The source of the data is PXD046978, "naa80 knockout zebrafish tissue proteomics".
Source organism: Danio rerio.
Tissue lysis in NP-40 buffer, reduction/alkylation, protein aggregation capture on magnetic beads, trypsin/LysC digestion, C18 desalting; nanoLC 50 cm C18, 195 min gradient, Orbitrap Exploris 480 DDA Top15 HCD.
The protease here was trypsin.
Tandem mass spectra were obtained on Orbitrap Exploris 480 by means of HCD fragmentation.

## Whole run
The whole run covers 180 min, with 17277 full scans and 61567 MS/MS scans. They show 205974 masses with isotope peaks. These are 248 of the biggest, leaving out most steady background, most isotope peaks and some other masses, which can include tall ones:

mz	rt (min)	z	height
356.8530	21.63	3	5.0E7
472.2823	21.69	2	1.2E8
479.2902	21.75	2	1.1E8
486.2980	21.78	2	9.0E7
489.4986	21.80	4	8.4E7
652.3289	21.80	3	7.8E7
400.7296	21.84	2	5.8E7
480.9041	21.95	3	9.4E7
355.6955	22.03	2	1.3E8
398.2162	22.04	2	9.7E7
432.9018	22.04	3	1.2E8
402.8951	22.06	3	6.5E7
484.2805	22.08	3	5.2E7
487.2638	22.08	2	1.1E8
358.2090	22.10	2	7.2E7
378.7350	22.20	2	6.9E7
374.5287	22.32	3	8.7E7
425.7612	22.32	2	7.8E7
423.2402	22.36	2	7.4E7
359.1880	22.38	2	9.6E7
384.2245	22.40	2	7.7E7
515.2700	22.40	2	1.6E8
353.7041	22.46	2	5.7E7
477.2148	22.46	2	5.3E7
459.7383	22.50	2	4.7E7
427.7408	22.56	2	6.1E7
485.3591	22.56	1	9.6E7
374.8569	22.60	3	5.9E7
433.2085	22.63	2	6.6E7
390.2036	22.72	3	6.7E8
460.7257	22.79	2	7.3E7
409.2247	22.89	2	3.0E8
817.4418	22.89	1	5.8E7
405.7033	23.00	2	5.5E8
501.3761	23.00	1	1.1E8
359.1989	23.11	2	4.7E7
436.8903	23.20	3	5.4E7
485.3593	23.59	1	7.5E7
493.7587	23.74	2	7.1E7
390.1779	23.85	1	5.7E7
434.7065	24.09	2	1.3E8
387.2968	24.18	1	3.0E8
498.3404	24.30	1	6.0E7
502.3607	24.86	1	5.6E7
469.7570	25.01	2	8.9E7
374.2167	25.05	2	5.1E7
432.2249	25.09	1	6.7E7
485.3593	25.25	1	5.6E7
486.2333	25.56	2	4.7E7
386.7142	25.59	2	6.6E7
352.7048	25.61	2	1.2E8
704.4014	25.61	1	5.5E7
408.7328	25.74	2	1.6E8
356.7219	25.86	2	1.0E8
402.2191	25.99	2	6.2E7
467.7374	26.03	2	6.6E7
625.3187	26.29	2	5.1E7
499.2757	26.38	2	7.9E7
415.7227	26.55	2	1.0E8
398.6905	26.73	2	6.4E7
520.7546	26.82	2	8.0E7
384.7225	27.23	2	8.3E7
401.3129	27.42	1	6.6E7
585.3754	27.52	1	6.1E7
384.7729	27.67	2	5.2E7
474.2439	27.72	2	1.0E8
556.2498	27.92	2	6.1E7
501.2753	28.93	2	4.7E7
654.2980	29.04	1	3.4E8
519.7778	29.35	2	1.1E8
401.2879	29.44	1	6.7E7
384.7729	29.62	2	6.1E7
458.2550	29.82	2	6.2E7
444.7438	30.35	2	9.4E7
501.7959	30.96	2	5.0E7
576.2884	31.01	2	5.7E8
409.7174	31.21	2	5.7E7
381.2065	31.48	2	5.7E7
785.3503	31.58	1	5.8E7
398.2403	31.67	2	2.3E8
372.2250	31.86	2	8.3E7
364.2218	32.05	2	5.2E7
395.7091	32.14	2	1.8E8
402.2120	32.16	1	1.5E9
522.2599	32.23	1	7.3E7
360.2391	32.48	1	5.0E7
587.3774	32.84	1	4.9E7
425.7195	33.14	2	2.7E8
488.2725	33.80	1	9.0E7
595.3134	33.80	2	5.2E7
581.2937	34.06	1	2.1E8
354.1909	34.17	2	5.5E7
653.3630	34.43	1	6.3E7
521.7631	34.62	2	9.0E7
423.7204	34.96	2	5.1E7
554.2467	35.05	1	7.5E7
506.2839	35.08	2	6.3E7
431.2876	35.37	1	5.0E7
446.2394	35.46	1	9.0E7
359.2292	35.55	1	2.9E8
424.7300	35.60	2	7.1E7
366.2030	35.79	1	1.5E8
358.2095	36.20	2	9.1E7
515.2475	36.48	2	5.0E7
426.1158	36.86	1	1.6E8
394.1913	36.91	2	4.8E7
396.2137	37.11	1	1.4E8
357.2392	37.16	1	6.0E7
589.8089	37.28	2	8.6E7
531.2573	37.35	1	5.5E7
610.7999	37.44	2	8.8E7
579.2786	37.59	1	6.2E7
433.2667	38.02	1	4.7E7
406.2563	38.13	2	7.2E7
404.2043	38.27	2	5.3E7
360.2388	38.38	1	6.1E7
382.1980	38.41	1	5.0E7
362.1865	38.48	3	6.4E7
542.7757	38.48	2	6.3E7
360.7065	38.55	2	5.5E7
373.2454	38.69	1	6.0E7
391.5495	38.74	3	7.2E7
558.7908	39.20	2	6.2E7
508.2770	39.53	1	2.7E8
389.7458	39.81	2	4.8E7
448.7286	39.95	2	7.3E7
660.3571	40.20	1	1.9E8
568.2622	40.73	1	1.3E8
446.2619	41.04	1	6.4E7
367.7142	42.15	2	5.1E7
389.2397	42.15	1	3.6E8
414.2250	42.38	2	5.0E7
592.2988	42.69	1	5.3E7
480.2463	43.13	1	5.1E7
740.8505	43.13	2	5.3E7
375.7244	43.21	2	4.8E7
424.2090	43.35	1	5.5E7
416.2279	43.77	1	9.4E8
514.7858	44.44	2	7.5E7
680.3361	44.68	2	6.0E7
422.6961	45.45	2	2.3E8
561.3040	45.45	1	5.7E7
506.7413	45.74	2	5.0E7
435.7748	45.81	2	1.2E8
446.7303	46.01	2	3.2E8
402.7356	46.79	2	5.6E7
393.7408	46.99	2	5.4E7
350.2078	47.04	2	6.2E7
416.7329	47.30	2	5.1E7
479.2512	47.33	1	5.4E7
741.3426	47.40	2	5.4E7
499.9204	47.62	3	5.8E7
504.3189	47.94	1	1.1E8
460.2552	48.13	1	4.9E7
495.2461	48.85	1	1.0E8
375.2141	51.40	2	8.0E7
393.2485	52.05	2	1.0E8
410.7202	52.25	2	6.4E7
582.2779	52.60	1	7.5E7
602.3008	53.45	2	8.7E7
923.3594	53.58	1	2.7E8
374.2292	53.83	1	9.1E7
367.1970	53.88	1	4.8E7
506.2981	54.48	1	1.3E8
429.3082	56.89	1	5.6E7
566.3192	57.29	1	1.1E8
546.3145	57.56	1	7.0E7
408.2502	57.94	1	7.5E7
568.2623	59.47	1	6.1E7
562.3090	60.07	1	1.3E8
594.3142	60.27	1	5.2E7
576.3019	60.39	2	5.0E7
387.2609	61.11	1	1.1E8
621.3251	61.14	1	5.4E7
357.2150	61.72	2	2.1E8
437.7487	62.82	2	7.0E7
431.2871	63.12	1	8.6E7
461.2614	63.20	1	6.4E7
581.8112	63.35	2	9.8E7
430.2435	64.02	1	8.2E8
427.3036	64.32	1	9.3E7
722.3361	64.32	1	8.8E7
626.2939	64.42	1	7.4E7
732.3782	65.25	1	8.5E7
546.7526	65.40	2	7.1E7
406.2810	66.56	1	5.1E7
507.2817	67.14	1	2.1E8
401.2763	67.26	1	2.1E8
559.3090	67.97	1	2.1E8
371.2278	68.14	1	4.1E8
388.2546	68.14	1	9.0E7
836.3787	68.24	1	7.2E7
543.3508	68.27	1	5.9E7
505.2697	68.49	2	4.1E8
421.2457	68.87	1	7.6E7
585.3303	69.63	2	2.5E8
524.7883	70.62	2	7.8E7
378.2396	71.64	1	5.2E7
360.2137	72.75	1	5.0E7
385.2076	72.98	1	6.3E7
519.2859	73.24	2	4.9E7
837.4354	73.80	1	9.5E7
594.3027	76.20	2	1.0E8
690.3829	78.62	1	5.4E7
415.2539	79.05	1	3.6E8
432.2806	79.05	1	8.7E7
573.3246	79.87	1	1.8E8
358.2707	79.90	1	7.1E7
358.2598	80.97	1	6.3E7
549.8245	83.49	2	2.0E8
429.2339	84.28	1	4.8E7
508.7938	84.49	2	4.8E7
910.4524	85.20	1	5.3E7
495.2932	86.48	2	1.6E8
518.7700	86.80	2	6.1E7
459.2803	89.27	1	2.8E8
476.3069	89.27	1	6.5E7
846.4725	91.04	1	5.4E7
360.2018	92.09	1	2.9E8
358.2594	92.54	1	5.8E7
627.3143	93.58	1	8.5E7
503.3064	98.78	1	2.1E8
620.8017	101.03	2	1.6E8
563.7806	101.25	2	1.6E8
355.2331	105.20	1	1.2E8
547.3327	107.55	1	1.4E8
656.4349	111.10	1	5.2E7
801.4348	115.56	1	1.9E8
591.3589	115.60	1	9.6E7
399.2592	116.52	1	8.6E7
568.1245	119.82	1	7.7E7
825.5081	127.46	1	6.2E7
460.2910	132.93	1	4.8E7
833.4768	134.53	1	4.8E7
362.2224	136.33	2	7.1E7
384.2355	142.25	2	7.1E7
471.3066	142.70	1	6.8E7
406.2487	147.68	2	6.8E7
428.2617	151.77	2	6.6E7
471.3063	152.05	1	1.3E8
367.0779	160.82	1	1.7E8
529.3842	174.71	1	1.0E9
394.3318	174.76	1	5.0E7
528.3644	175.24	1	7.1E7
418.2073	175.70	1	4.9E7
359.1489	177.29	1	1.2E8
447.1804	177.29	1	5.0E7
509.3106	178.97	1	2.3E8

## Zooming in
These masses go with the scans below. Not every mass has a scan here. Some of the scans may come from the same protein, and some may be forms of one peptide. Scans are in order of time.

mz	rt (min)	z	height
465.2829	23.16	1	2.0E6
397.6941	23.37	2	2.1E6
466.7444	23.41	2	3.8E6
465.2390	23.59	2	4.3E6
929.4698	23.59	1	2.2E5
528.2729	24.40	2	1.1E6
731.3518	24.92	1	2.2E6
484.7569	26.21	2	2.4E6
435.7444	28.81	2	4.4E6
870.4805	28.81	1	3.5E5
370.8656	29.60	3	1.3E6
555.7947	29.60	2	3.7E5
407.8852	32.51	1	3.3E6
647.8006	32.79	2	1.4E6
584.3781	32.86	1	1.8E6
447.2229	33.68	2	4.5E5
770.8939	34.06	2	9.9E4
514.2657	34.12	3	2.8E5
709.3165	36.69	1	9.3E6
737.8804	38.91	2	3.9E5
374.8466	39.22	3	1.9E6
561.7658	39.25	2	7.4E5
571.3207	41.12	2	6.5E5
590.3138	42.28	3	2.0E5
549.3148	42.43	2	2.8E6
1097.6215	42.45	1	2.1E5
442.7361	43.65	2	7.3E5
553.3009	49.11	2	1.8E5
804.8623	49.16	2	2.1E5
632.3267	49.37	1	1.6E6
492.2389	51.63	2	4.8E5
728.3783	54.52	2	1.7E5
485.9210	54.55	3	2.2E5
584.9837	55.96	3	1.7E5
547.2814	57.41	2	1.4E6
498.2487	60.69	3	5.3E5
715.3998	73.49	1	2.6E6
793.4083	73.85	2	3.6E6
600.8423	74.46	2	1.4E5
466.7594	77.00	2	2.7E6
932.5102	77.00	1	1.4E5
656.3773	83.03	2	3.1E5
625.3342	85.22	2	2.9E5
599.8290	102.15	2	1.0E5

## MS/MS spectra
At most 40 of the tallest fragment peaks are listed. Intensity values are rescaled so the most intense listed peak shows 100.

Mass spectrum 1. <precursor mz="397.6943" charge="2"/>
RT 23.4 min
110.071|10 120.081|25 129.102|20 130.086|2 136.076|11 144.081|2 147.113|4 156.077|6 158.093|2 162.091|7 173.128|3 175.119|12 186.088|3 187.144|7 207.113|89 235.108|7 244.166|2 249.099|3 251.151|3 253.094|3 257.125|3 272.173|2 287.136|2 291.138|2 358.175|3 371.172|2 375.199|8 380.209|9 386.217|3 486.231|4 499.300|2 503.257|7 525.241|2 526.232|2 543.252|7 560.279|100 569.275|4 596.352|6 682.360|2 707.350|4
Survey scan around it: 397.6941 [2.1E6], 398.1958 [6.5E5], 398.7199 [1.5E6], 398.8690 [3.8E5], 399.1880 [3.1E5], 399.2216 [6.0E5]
Identified fragments: y_1 +R (175.119) | y_3 +AE (375.199) | y_4 +Q (503.257) | y_5 +G (560.279) | y_6 +F (707.350) | b_2 +SF (235.108) | y_1-NH3 (158.093) | y_2-NH3 (287.136) | y_3-NH3 (358.175) | y_4-NH3 (486.231) | y_5-NH3 (543.252) | a_2 (207.113) | int GQ (186.088) | int GQA (257.125) | imm F (120.081)
Call: SFGQAER, 99%

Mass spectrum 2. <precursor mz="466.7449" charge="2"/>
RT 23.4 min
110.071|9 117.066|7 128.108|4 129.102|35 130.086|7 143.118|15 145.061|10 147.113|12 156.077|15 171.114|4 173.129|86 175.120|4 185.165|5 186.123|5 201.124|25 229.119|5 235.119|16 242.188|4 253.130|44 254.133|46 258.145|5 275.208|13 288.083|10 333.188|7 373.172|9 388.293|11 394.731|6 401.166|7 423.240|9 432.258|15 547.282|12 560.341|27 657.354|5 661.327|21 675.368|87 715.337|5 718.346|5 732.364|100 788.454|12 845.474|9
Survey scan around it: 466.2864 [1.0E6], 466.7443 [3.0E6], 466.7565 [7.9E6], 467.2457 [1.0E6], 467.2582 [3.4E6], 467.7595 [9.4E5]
Identified fragments: y_1 +R (175.120) | y_3 +SA (333.188) | y_4 +V (432.258) | y_5 +D (547.282) | y_6 +N (661.327) | y_7 +A (732.364) | b_2 +TV (201.124) | y_7-NH3 (715.337) | a_2 (173.129) | int VSA (258.145) | int DVSA (373.172)
Call: TVANDVSAR, 99%

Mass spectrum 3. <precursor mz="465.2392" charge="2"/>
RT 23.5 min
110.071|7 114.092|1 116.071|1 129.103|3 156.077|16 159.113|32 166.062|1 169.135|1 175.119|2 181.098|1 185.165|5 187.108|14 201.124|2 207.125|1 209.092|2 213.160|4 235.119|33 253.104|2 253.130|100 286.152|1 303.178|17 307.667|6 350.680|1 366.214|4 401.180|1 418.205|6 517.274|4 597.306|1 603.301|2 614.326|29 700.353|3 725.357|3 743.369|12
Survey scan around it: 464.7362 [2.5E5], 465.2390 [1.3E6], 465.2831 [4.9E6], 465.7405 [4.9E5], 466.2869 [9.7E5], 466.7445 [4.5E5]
Identified fragments: y_1 +R (175.119) | y_2 +Q (303.178) | y_3 +D (418.205) | y_4 +V (517.274) | y_5 +P (614.326) | y_5^2 (307.667) | y_6 +E (743.369) | b_2 +SV (187.108) | y_2-NH3 (286.152) | y_3-NH3 (401.180) | y_5-NH3 (597.306) | y_6-H2O (725.357) | a_2 (159.113)
Call: SVEPVDQR, 99%

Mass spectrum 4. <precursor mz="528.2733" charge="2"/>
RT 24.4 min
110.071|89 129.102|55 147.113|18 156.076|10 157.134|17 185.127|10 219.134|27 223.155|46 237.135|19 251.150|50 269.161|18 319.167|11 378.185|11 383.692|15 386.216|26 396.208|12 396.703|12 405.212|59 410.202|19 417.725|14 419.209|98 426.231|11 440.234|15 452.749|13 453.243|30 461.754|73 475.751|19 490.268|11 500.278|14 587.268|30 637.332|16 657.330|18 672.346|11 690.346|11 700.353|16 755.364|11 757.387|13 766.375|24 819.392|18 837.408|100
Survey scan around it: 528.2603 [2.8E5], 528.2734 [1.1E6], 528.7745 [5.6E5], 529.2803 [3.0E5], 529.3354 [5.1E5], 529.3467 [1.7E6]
Identified fragments: y_2 +LS (219.134) | y_4 +EA (419.209) | b_2 +HI (251.150) | b_5 +KEE (637.332) | b_5^2 (319.167) | b_6 +E (766.375) | b_6^2 (383.692) | b_7 +A (837.408) | b_8^2 +L (475.751) | b_7-H2O (819.392) | b_7-H2O^2 (410.202) | a_2 (223.155) | int AL-CO (157.134) | int AL (185.127) | imm H (110.071)
Call: HIKEEEALS, 95%

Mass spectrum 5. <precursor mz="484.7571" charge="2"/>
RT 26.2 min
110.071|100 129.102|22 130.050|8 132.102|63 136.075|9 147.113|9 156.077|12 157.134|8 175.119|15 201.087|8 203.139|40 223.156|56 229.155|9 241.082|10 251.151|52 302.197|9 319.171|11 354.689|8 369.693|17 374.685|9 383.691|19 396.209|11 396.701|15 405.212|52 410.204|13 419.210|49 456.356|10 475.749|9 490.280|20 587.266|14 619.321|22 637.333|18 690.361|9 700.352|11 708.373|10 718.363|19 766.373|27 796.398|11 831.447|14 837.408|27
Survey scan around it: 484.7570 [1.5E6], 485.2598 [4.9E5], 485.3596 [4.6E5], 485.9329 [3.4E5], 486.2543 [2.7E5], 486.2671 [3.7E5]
Against scan 4, this peptide measures about 87.03 Da lighter. Recurring here: that scan's b_2, b_5, b_5^2, b_6, b_6^2 and b_7. Moved by the same mass: that scan's y_2 to 132.102 (y_1 here).
Identified fragments: y_1 +L (132.102) | y_2 +A (203.139) | y_6 (718.363) | y_7 +I (831.447) | b_2 +HI (251.151) | b_5 +KEE (637.333) | b_5^2 (319.171) | b_6 +E (766.373) | b_6^2 (383.691) | b_7 +A (837.408) | b_7^2 (419.210) | y_6-H2O (700.352) | b_4-H2O (490.280) | b_5-H2O (619.321) | b_6-H2O^2 (374.685) | b_7-H2O^2 (410.204) | a_2 (223.156) | precursor-H2O^2 (475.749) | int EA (201.087) | imm H (110.071)
Call: HIKEEEAL, 95%

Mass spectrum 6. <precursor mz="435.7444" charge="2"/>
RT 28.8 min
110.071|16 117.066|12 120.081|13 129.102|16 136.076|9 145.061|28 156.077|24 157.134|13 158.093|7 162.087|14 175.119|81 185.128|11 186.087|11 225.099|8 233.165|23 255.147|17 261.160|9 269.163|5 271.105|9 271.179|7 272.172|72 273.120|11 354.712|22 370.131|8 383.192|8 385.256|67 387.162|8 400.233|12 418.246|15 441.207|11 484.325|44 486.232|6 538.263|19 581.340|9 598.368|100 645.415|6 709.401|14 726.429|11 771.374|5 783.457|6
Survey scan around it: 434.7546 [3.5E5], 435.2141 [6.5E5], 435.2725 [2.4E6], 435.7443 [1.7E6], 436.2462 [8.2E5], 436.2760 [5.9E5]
Identified fragments: y_1 +R (175.119) | y_2 +P (272.172) | y_3 +L (385.256) | y_4 +V (484.325) | y_5 +N (598.368) | y_6 +Q (726.429) | b_2 +SG (145.061) | b_3 +Q (273.120) | b_4 +N (387.162) | b_5 +V (486.232) | y_1-NH3 (158.093) | y_2-NH3 (255.147) | y_5-NH3 (581.340) | y_6-NH3 (709.401) | a_2 (117.066) | int GQ (186.087)
Call: SGQNVLPR, 99%

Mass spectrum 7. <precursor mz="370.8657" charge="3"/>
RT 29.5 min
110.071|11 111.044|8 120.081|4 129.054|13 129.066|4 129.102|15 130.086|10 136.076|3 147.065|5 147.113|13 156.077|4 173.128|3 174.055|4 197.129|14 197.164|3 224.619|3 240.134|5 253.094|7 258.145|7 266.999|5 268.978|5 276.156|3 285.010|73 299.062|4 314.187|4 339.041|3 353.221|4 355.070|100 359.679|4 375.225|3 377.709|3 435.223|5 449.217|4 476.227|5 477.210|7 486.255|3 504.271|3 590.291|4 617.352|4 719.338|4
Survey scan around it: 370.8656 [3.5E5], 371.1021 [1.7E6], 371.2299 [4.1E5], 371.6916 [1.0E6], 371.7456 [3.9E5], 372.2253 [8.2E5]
Identified fragments: y_1 +K (147.113) | y_2 +E (276.156) | y_3 +V (375.225) | y_4 +E (504.271) | y_5 +L (617.352) | y_6^2 +H (377.709) | y_7^2 +D (435.223) | y_1-H2O (129.102) | y_1-NH3 (130.086) | y_2-H2O (258.145) | y_4-H2O (486.255) | b_4-H2O (476.227) | b_4-NH3 (477.210) | b_5-NH3 (590.291) | b_6-NH3 (719.338) | b_6-H2O^2 (359.679) | imm H (110.071)
Call: QIDHLEVEK, 99%

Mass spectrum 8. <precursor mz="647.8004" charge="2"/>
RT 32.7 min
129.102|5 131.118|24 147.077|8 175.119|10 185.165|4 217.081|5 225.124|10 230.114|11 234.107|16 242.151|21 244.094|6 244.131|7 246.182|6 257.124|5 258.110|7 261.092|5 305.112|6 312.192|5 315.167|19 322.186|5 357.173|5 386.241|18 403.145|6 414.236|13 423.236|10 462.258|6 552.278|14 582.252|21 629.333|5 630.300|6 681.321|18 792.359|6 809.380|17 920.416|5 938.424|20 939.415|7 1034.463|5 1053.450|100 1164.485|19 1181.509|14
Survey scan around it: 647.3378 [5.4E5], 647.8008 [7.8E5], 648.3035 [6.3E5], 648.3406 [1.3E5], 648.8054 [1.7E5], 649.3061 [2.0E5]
Identified fragments: y_1 +R (175.119) | y_2 +F (322.186) | y_3 +T (423.236) | y_4 +E (552.278) | y_5 +E (681.321) | y_6 +Q (809.380) | y_7 +E (938.424) | y_8 +D (1053.450) | y_9 +Q (1181.509) | b_2 +IQ (242.151) | b_3 +D (357.173) | y_6-NH3 (792.359) | y_7-H2O (920.416) | y_9-NH3 (1164.485) | y_9-H2O^2 (582.252) | b_2-NH3 (225.124) | int EQ-CO (230.114) | int QD (244.094) | int EQ (258.110)
Call: IQDEQEETFR, 99%

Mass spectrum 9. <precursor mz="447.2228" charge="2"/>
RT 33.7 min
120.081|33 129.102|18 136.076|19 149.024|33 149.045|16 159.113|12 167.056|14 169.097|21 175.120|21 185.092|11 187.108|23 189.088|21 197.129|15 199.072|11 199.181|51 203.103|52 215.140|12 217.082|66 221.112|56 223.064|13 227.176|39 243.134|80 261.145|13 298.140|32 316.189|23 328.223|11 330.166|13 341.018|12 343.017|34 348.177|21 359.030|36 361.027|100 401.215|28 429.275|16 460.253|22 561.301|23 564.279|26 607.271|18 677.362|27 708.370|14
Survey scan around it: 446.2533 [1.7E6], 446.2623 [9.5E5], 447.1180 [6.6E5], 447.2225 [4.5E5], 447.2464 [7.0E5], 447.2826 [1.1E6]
Identified fragments: y_1 +R (175.120) | y_3 +PE (401.215) | y_4 +Y (564.279) | y_5 +L (677.362) | b_2 +TD (217.082) | b_3 +L (330.166) | b_2-H2O (199.072) | a_2 (189.088) | imm Y (136.076)
Call: TDLYPER, 90%

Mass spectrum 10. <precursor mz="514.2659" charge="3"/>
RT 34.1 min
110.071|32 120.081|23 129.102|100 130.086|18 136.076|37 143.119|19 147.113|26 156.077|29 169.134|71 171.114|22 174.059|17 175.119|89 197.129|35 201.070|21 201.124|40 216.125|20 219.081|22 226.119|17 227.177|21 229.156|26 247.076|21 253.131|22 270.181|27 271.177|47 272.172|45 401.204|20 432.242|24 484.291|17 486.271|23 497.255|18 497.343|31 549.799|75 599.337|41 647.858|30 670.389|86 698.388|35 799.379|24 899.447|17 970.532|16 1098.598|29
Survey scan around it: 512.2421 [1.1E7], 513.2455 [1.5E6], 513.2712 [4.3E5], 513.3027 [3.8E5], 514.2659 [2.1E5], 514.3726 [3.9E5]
Identified fragments: y_1 +K (147.113) | y_6 (670.389) | y_9 +DGK (970.532) | y_11 +GA (1098.598) | y_11^2 (549.799) | y_12^2 +V (599.337) | y_13^2 +P (647.858) | y_13^3 (432.242) | b_2 +MD (247.076) | y_1-H2O (129.102) | y_1-NH3 (130.086) | a_2 (219.081)
Call: MDPVGADGKPQLGQK, 90%

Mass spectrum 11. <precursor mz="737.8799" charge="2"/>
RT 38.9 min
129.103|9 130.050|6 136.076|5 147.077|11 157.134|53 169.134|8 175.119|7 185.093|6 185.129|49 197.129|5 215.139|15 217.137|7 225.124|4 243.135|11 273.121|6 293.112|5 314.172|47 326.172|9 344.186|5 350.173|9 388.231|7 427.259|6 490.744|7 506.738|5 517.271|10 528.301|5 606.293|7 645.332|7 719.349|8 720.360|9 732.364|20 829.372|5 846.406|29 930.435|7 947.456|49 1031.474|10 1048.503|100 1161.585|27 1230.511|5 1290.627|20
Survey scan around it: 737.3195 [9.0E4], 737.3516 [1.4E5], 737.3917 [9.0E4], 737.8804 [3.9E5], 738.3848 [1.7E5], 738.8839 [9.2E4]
Identified fragments: y_1 +R (175.119) | y_4 +AAA (388.231) | y_5 +E (517.271) | y_6 +Q (645.332) | y_7 +S (732.364) | y_8 +N (846.406) | y_9 +T (947.456) | y_10 +T (1048.503) | y_11 +I (1161.585) | y_12 +E (1290.627) | b_2 +AI (185.129) | b_3 +E (314.172) | b_4 +I (427.259) | b_5 +T (528.301) | y_9-NH3 (930.435) | y_10-NH3 (1031.474) | a_2 (157.134) | int IT-H2O (197.129) | int IT (215.139) | int IE-H2O (225.124) | int IE (243.135)
Call: AIEITTNSQEAAAR, 99%

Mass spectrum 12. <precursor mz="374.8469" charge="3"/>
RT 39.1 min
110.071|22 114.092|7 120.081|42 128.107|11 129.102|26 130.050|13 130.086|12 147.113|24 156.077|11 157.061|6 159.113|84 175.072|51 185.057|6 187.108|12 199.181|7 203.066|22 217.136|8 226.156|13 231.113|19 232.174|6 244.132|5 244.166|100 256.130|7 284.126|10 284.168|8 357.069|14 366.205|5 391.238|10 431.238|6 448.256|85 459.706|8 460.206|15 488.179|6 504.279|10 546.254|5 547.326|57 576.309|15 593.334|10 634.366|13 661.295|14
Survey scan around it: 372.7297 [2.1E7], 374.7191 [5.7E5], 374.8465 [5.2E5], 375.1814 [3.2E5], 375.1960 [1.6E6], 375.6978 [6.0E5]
Identified fragments: y_1 +K (147.113) | y_2 +H (284.168) | y_3 +F (431.238) | y_5 +DD (661.295) | b_2 +SV (187.108) | y_1-H2O (129.102) | y_1-NH3 (130.086) | y_7-H2O^2 (459.706) | y_7-NH3^2 (460.206) | a_2 (159.113) | imm H (110.071) | imm F (120.081)
Call: SVQFDDFHK, 98%

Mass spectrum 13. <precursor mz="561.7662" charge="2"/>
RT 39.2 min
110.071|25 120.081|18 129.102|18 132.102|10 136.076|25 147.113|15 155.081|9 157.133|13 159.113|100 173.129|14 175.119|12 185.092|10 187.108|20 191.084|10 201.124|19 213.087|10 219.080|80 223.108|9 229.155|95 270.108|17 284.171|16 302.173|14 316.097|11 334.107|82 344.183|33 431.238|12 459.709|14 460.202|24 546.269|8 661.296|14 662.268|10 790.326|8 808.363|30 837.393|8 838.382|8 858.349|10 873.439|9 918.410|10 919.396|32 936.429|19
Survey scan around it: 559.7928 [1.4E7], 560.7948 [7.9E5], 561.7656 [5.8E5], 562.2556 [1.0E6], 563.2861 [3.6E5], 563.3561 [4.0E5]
Same neutral mass as scan 12, at another charge and at about the same time. Recurring here: that scan's b_2, y_1, y_2, y_3 and y_5.
Identified fragments: y_1 +K (147.113) | y_2 +H (284.171) | y_3 +F (431.238) | y_4 +D (546.269) | y_5 +D (661.296) | y_6 +F (808.363) | y_7 +Q (936.429) | b_2 +SV (187.108) | y_1-H2O (129.102) | y_7-H2O (918.410) | y_7-NH3 (919.396) | y_7-H2O^2 (459.709) | y_7-NH3^2 (460.202) | a_2 (159.113) | imm H (110.071) | imm F (120.081)
Call: SVQFDDFHK, 99%

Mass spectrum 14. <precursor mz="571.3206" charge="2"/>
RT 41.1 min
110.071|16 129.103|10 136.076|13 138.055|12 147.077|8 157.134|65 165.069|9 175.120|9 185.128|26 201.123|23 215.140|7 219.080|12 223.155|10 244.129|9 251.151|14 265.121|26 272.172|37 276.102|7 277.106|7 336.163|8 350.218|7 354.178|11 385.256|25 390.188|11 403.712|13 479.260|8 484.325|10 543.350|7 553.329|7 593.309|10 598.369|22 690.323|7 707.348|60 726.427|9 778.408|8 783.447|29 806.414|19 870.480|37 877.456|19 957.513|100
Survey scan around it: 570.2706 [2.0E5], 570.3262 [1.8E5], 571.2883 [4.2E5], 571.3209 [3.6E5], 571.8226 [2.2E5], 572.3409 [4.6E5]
Against scan 6, this peptide measures about 271.15 Da heavier. Shared peaks include scan 6's y_1, y_2, y_3, y_4, y_5 and y_6.
Identified fragments: y_1 +R (175.120) | y_2 +P (272.172) | y_3 +L (385.256) | y_4 +V (484.325) | y_5 +N (598.369) | y_6 +Q (726.427) | y_7 +G (783.447) | y_9 +SS (957.513) | y_9^2 (479.260) | b_2 +AL (185.128) | a_2 (157.134) | int LS (201.123)
Call: ALSSGQNVLPR, 99%

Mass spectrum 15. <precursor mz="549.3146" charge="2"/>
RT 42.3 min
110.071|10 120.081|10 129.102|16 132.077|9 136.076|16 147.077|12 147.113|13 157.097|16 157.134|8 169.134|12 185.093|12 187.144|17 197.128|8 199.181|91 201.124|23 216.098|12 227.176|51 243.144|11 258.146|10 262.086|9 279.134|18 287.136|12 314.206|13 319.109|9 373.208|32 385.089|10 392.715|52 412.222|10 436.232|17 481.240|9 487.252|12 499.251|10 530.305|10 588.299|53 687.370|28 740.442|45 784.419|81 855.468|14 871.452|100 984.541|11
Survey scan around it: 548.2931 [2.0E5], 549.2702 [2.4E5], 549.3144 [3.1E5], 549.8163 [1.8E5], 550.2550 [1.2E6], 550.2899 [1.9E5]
Identified fragments: y_1 +K (147.113) | y_3 +PE (373.208) | y_4 +N (487.252) | y_5 +T (588.299) | y_6 +V (687.370) | y_7 +P (784.419) | y_7^2 (392.715) | y_8 +S (871.452) | y_8^2 (436.232) | y_9 +L (984.541) | b_2 +LL (227.176) | b_3 +S (314.206) | y_1-H2O (129.102) | y_2-H2O (258.146) | a_2 (199.181) | int SP-CO (157.097) | int PV-CO (169.134) | int SP (185.093) | int PV (197.128) | int LS (201.124) | int TN (216.098) | int PVTN (412.222)
Call: LLSPVTNPEK, 99%

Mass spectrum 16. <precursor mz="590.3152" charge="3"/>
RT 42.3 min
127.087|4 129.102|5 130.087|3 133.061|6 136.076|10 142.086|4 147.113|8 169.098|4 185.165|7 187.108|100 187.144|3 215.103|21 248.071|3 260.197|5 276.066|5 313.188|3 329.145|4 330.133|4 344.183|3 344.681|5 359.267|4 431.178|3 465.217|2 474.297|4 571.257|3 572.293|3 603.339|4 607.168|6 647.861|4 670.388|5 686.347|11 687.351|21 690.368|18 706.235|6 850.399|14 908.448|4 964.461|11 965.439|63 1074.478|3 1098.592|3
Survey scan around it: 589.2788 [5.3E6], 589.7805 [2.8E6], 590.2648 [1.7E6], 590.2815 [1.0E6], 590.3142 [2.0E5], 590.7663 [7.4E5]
Compared with scan 10, the neutral mass is about 228.15 Da heavier. Shared peaks include that scan's y_1, y_6, y_11 and y_13^2.
Identified fragments: y_1 +K (147.113) | y_6 (670.388) | y_11 (1098.592) | y_13^2 +PV (647.861) | y_1-H2O (129.102) | y_1-NH3 (130.087) | a_2 (185.165)
Call: VIM[Oxidation]DPVGADGKPQLGQK, 80% / something unlisted, 20%

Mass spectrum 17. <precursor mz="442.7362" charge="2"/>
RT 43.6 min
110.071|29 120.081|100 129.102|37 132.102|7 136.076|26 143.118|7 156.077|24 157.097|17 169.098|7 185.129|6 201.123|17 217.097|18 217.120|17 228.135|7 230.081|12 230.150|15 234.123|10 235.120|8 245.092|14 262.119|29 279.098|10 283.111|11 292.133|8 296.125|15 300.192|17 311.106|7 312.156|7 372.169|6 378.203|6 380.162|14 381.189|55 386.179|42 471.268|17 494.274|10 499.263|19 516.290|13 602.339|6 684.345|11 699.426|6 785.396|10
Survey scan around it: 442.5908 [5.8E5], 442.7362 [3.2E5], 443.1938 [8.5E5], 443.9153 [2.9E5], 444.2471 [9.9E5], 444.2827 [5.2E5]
Identified fragments: y_1 +H (156.077) | y_4 +PGA (381.189) | y_5 +L (494.274) | y_8 +GAY (785.396) | b_2 +VG (157.097) | b_3 +A (228.135) | a_2 (129.102) | imm H (110.071) | imm Y (136.076)
Call: VGAYLPGAH, 99%

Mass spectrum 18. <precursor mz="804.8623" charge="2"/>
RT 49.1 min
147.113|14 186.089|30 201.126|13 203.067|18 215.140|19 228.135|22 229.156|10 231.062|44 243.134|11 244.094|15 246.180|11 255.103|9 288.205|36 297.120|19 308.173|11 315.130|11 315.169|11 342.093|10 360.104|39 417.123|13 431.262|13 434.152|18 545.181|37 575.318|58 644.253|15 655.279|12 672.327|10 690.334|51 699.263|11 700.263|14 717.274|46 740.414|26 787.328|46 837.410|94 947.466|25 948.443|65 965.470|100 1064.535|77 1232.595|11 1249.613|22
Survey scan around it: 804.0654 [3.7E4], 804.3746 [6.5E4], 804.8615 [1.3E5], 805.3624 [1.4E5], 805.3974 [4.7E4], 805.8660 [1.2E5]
Identified fragments: y_1 +K (147.113) | y_2 +V (246.180) | y_4 +GQ (431.262) | y_6 +GS (575.318) | y_7 +D (690.334) | y_8 +F (837.410) | y_9 +Q (965.470) | y_10 +V (1064.535) | y_12 +GQ (1249.613) | b_2 +DD (231.062) | b_3 +E (360.104) | b_4 +G (417.123) | b_5 +Q (545.181) | b_6 +V (644.253) | y_2-NH3 (229.156) | y_7-H2O (672.327) | y_9-H2O (947.466) | y_9-NH3 (948.443) | y_12-NH3 (1232.595) | b_3-H2O (342.093) | a_2 (203.067) | int GQ (186.089) | int QV (228.135) | int EGQ-H2O (297.120) | int EGQ (315.130)
Call: DDEGQVQFDGSGQVK, 99%

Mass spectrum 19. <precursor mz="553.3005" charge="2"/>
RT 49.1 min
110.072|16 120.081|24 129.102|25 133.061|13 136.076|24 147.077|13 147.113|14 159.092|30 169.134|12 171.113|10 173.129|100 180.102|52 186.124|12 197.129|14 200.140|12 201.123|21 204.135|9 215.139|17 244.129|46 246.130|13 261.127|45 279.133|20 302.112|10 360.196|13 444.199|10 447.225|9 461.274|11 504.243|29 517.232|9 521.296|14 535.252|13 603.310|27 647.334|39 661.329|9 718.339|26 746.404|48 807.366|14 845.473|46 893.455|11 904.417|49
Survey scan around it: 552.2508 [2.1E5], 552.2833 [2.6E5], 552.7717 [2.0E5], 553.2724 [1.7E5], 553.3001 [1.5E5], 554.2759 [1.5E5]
Identified fragments: y_1 +K (147.113) | y_2 +G (204.135) | y_5 +SGL (461.274) | y_7 +GE (647.334) | y_8 +V (746.404) | y_9 +V (845.473) | b_2 +LM[Oxidation] (261.127) | b_3 +V (360.196) | y_1-H2O (129.102) | y_2-H2O (186.124) | b_2-CH4SO (197.129)
Call: LM[Oxidation]VVGESGLGK, 99%

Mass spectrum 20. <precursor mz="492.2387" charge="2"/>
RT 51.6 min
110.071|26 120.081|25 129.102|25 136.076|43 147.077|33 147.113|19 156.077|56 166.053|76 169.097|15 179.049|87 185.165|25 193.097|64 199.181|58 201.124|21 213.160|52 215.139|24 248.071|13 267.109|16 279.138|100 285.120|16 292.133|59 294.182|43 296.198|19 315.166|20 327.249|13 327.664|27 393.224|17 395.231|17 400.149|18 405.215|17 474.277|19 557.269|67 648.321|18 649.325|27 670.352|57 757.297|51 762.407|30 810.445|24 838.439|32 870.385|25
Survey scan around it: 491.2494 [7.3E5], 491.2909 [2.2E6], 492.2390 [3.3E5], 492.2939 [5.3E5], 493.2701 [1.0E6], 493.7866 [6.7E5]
Identified fragments: y_1 +H (156.077) | y_2 +E (285.120) | y_3 +D (400.149) | y_6 +DEI (757.297) | y_7 +L (870.385) | y_2-H2O (267.109) | a_2 (199.181) | imm H (110.071)
Call: ILDEIDEH, 99%

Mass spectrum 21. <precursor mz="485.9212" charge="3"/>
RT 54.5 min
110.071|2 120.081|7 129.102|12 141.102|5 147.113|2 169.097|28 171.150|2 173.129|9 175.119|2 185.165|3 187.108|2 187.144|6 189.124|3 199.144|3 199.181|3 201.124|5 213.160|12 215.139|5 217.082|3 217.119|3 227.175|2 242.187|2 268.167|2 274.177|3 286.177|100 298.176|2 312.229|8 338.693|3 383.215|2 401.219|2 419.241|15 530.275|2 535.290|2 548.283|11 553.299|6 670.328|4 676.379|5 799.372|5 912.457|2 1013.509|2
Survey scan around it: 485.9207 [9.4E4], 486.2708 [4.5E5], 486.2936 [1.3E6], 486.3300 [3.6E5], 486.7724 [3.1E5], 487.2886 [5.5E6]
Identified fragments: y_1 +R (175.119) | y_3 +HA (383.215) | y_6 +TAD (670.328) | y_7 +E (799.372) | y_8 +I (912.457) | y_9 +T (1013.509) | b_2 +TD (217.082) | imm H (110.071)
Call: TDIITIETADHAR, 90%

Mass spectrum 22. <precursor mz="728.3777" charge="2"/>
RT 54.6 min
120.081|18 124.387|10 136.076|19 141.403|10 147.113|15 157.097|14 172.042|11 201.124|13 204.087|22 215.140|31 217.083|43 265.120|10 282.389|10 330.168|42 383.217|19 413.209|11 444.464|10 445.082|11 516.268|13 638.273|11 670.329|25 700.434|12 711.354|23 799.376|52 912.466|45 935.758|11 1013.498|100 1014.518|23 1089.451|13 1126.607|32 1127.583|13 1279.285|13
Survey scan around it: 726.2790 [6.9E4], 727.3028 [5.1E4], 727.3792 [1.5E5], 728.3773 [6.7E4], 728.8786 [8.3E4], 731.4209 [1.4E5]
The same neutral mass as scan 21, in a different charge state and at about the same time. Shared peaks include that scan's b_2, y_3, y_6, y_7, y_8 and y_9.
Identified fragments: y_3 +HAR (383.217) | y_6 +TAD (670.329) | y_7 +E (799.376) | y_8 +I (912.466) | y_9 +T (1013.498) | y_10 +I (1126.607) | b_2 +TD (217.083) | b_3 +I (330.168) | int IT (215.140)
Call: TDIITIETADHAR, 99%

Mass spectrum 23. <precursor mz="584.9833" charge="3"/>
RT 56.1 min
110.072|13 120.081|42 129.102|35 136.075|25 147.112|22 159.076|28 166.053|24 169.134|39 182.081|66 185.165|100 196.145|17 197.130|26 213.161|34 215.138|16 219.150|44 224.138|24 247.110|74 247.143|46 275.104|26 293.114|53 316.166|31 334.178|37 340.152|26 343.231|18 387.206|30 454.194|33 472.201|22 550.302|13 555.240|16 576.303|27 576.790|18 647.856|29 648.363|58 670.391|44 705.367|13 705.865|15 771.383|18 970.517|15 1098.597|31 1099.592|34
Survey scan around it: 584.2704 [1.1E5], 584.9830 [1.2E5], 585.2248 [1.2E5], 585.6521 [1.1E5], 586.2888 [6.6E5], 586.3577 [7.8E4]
Against scan 10, this peptide measures about 212.15 Da heavier. Recurring here: that scan's y_1, y_6, y_9, y_11 and y_13^2.
Identified fragments: y_1 +K (147.112) | y_6 (670.391) | y_9 +DGK (970.517) | y_11 +GA (1098.597) | y_13^2 +PV (647.856) | y_14^2 +D (705.367) | b_2 +VI (213.161) | y_1-H2O (129.102) | a_2 (185.165) | y_14^2 13C (705.865) | y_11 13C (1099.592)
Call: VIMDPVGADGKPQLGQK, 90%

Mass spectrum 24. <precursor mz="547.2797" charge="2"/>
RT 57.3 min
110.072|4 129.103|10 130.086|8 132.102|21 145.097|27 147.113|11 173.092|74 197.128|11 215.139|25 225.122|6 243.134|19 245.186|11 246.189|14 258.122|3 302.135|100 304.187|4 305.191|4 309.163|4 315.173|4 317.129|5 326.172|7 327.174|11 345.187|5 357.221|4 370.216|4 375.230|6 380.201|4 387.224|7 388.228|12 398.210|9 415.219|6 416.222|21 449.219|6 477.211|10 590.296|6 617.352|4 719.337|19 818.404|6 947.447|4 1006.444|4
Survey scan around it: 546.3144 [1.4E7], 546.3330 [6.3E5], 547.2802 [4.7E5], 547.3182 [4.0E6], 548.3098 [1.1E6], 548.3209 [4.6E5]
Identified fragments: y_1 +K (147.113) | y_5 (617.352) | b_2 +[Gln->pyro-Glu]-QI (225.122) | b_4 +DH (477.211) | b_5 +L (590.296) | b_6 +E (719.337) | b_7 +V (818.404) | b_8 +E (947.447) | y_1-H2O (129.103) | y_1-NH3 (130.086) | a_2 (197.128) | imm H (110.072)
Call: [Gln->pyro-Glu]-QIDHLEVEK, 99%

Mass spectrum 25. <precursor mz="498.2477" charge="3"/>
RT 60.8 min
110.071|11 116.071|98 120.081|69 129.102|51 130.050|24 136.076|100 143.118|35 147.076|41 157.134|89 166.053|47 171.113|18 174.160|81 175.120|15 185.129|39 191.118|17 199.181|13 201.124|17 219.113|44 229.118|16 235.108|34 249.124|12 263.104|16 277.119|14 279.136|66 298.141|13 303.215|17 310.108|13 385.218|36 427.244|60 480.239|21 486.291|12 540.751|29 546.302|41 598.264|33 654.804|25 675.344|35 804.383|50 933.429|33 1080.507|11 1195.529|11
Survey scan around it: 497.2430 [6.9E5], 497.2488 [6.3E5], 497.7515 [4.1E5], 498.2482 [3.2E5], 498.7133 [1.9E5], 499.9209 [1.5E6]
Identified fragments: y_1 +R (175.120) | y_2 +K (303.215) | y_5 +GGE (546.302) | y_6 +E (675.344) | y_7 +E (804.383) | y_8 +E (933.429) | y_9 +F (1080.507) | y_9^2 (540.751) | y_10 +D (1195.529) | y_10^2 (598.264) | y_11^2 +L (654.804) | b_2 +AL (185.129) | a_2 (157.134) | imm F (120.081)
Call: ALLDFEEEGGEKR, 99%

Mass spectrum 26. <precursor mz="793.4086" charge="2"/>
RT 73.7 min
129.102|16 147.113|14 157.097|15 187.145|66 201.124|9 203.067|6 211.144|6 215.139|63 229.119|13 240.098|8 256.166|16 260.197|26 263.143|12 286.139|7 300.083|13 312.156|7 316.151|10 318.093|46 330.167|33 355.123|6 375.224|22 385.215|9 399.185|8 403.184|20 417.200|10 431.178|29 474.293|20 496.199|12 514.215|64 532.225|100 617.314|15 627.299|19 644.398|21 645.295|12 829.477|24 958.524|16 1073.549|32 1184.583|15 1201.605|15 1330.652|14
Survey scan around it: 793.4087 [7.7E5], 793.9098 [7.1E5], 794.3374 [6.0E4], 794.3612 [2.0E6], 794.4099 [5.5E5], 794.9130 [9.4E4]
Identified fragments: y_1 +K (147.113) | y_2 +L (260.197) | y_3 +D (375.224) | y_4 +V (474.293) | y_6 +GI (644.398) | y_8 +GQ (829.477) | y_9 +E (958.524) | y_10 +D (1073.549) | y_11 +Q (1201.605) | y_12 +E (1330.652) | b_2 +VG (157.097) | b_3 +V (256.166) | y_11-NH3 (1184.583) | a_2 (129.102) | int GVE (286.139)
Call: VGVEQDEGQGIVDLK, 99%

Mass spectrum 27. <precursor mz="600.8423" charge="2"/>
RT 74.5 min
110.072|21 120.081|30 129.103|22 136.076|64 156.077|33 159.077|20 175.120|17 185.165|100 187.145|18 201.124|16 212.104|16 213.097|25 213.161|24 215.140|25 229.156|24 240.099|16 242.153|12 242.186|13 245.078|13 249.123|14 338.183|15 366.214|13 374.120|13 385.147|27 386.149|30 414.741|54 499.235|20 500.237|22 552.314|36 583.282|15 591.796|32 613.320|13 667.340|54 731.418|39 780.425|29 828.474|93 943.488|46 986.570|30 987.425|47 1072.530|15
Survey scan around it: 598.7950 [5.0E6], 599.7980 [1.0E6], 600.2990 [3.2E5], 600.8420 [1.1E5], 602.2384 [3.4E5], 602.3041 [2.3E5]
Identified fragments: y_1 +R (175.120) | y_7 (731.418) | y_7^2 (366.214) | y_8 +P (828.474) | y_8^2 (414.741) | b_2 +LT (215.140) | b_9 (780.425) | a_2 (187.145) | imm F (120.081)
Call: LTGTPPGVGVFR, 75% / something unlisted, 25%

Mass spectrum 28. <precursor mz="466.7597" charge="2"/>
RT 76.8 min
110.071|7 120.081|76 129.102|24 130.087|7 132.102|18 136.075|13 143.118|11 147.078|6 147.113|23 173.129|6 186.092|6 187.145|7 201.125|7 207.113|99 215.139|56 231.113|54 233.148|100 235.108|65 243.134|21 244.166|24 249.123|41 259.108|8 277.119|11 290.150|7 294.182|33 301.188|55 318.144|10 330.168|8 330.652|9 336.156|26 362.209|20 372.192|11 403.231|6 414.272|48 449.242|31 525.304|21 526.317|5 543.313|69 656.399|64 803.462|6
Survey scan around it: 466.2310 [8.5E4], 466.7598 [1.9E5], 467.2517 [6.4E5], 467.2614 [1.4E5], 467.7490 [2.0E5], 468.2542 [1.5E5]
Identified fragments: y_1 +K (147.113) | y_2 +P (244.166) | y_3 +G (301.188) | y_4 +L (414.272) | y_5 +E (543.313) | y_6 +L (656.399) | y_7 +F (803.462) | b_2 +EF (277.119) | y_1-H2O (129.102) | y_1-NH3 (130.087) | y_5-H2O (525.304) | b_2-H2O (259.108) | b_3-H2O (372.192) | a_2 (249.123) | a_3 (362.209) | int LE-CO (215.139) | int LE (243.134) | imm F (120.081)
Call: EFLELGPK, 99%

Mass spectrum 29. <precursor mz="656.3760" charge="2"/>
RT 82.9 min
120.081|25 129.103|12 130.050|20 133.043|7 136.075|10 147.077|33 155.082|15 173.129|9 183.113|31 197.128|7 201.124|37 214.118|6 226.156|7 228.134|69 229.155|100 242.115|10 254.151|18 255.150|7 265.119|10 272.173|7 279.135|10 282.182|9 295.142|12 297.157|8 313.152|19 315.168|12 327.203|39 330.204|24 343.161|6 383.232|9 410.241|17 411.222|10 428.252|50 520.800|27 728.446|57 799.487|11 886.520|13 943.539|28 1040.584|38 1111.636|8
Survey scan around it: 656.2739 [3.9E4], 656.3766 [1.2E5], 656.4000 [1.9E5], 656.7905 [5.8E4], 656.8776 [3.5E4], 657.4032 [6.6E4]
Identified fragments: y_2 +PR (272.173) | y_6 (728.446) | y_7 +A (799.487) | y_8 +S (886.520) | y_9 +G (943.539) | y_10^2 +P (520.800) | y_11 +A (1111.636) | b_2 +VT (201.124) | b_11 (1040.584) | y_2-NH3 (255.150) | b_2-H2O (183.113) | b_3-H2O (254.151) | a_2 (173.129) | int PGS (242.115) | int APGS (313.152) | imm F (120.081)
Call: VTAPGSAPVLFPR, 99%

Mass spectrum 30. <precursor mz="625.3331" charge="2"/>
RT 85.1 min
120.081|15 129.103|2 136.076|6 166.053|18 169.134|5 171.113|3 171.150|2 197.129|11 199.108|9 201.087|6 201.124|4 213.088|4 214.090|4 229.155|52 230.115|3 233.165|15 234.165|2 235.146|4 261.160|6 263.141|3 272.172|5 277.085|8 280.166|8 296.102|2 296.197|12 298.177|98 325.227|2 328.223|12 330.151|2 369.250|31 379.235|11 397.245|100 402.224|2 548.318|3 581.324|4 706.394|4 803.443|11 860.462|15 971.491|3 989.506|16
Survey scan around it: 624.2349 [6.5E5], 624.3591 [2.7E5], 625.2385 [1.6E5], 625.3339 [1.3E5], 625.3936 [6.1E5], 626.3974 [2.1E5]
Identified fragments: y_2 +PR (272.172) | y_4 +YI (548.318) | y_6 +GT (706.394) | y_7 +P (803.443) | y_7^2 (402.224) | y_8 +G (860.462) | y_9 +E (989.506) | b_2 +LF (261.160) | y_9-H2O (971.491) | a_2 (233.165) | imm F (120.081) | imm Y (136.076)
Call: LFEGPGTYIPR, 99%

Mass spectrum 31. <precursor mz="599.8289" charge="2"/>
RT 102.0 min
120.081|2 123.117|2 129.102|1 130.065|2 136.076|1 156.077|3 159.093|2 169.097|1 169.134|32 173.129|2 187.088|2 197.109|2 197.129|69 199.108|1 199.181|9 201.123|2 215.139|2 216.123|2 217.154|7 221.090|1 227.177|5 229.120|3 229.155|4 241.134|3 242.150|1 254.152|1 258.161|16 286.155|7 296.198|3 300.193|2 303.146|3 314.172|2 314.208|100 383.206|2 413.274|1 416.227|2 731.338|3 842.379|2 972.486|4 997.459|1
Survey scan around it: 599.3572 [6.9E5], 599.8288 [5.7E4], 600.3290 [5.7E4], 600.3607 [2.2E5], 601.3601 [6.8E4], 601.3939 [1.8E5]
Identified fragments: y_1 +H (156.077) | y_2 +F (303.146) | y_3 +L (416.227) | y_6 +DEA (731.338) | y_8 +IQ (972.486) | b_2 +II (227.177) | y_7-NH3 (842.379) | a_2 (199.181) | imm F (120.081)
Call: IIIQDEALFH, 80% / something unlisted, 20%

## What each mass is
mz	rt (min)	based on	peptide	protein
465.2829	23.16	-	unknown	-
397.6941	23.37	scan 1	SFGQAER	mvp
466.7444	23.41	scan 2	TVANDVSAR	fahd2a
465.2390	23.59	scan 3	SVEPVDQR	mvp
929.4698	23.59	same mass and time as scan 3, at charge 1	SVEPVDQR	mvp
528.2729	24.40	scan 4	HIKEEEALS	fahd2a
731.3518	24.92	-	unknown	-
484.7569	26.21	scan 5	HIKEEEAL	fahd2a
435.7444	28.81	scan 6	SGQNVLPR	fahd2a
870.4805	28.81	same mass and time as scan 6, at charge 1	SGQNVLPR	fahd2a
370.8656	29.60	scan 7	QIDHLEVEK	mvp
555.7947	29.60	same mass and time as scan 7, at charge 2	QIDHLEVEK	mvp
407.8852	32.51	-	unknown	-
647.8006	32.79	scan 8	IQDEQEETFR	Uncharacterized protein LOC100332077 isoform 1 precursor (A0AB13A9L4)
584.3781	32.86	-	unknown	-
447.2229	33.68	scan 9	TDLYPER	septin2
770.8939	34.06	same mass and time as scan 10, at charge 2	MDPVGADGKPQLGQK	mvp
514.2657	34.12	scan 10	MDPVGADGKPQLGQK	mvp
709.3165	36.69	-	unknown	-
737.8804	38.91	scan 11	AIEITTNSQEAAAR	mvp
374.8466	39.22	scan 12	SVQFDDFHK	mvp
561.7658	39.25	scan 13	SVQFDDFHK	mvp
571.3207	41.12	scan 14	ALSSGQNVLPR	fahd2a
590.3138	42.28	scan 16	VIM[Oxidation]DPVGADGKPQLGQK (uncertain)	mvp, if the peptide is right
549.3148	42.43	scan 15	LLSPVTNPEK	fahd2a
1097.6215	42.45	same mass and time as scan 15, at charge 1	LLSPVTNPEK	fahd2a
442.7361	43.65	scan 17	VGAYLPGAH	mvp
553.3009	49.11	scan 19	LM[Oxidation]VVGESGLGK	septin2
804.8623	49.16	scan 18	DDEGQVQFDGSGQVK	mvp
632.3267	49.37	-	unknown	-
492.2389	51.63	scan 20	ILDEIDEH	septin2
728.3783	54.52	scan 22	TDIITIETADHAR	mvp
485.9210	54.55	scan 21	TDIITIETADHAR	mvp
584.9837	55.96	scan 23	VIMDPVGADGKPQLGQK	mvp
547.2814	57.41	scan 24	[Gln->pyro-Glu]-QIDHLEVEK	mvp
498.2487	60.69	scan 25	ALLDFEEEGGEKR	mvp
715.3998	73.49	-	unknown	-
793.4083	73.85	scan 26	VGVEQDEGQGIVDLK	fahd2a
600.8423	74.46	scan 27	LTGTPPGVGVFR (uncertain)	fahd2a, if the peptide is right
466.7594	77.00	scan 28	EFLELGPK	fahd2a
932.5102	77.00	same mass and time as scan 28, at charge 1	EFLELGPK	fahd2a
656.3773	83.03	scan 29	VTAPGSAPVLFPR	Uncharacterized protein LOC100332077 isoform 1 precursor (A0AB13A9L4)
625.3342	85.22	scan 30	LFEGPGTYIPR	mvp
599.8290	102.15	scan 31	IIIQDEALFH (uncertain)	Uncharacterized protein LOC100332077 isoform 1 precursor (A0AB13A9L4), if the peptide is right

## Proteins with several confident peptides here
- Scans 1, 3, 7, 10, 11, 12, 13, 17, 18, 21, 22, 23, 24, 25 and 30: 12 peptides of Major vault protein (mvp, Q6P3L0). These scans cover residues 72-86, 129-141, 148-158, 205-213, 287-303, 460-466, 538-550, 599-607, 646-653, 665-678 and 779-787 of its 863 residues. Scan 16 may belong here too.
- Scans 2, 4, 5, 6, 14, 15, 26 and 28: 8 peptides of Fumarylacetoacetate hydrolase domain-containing protein 2A isoform X1 (fahd2a, A0A8M9QDP1). These scans cover residues 47-61, 73-80, 88-98, 103-112, 177-185 and 191-199 of its 346 residues. Scan 27 may belong here too.
- Scans 8 and 29: 2 peptides of Uncharacterized protein LOC100332077 isoform 1 precursor (cabz01076234.2, A0AB13A9L4). These scans cover residues 74-83 and 137-149 of its 520 residues. Scan 31 may belong here too.
- Scans 9, 19 and 20: 3 peptides of Septin (septin2, F1QQN9). These scans cover residues 44-54, 64-70 and 203-210 of its 369 residues.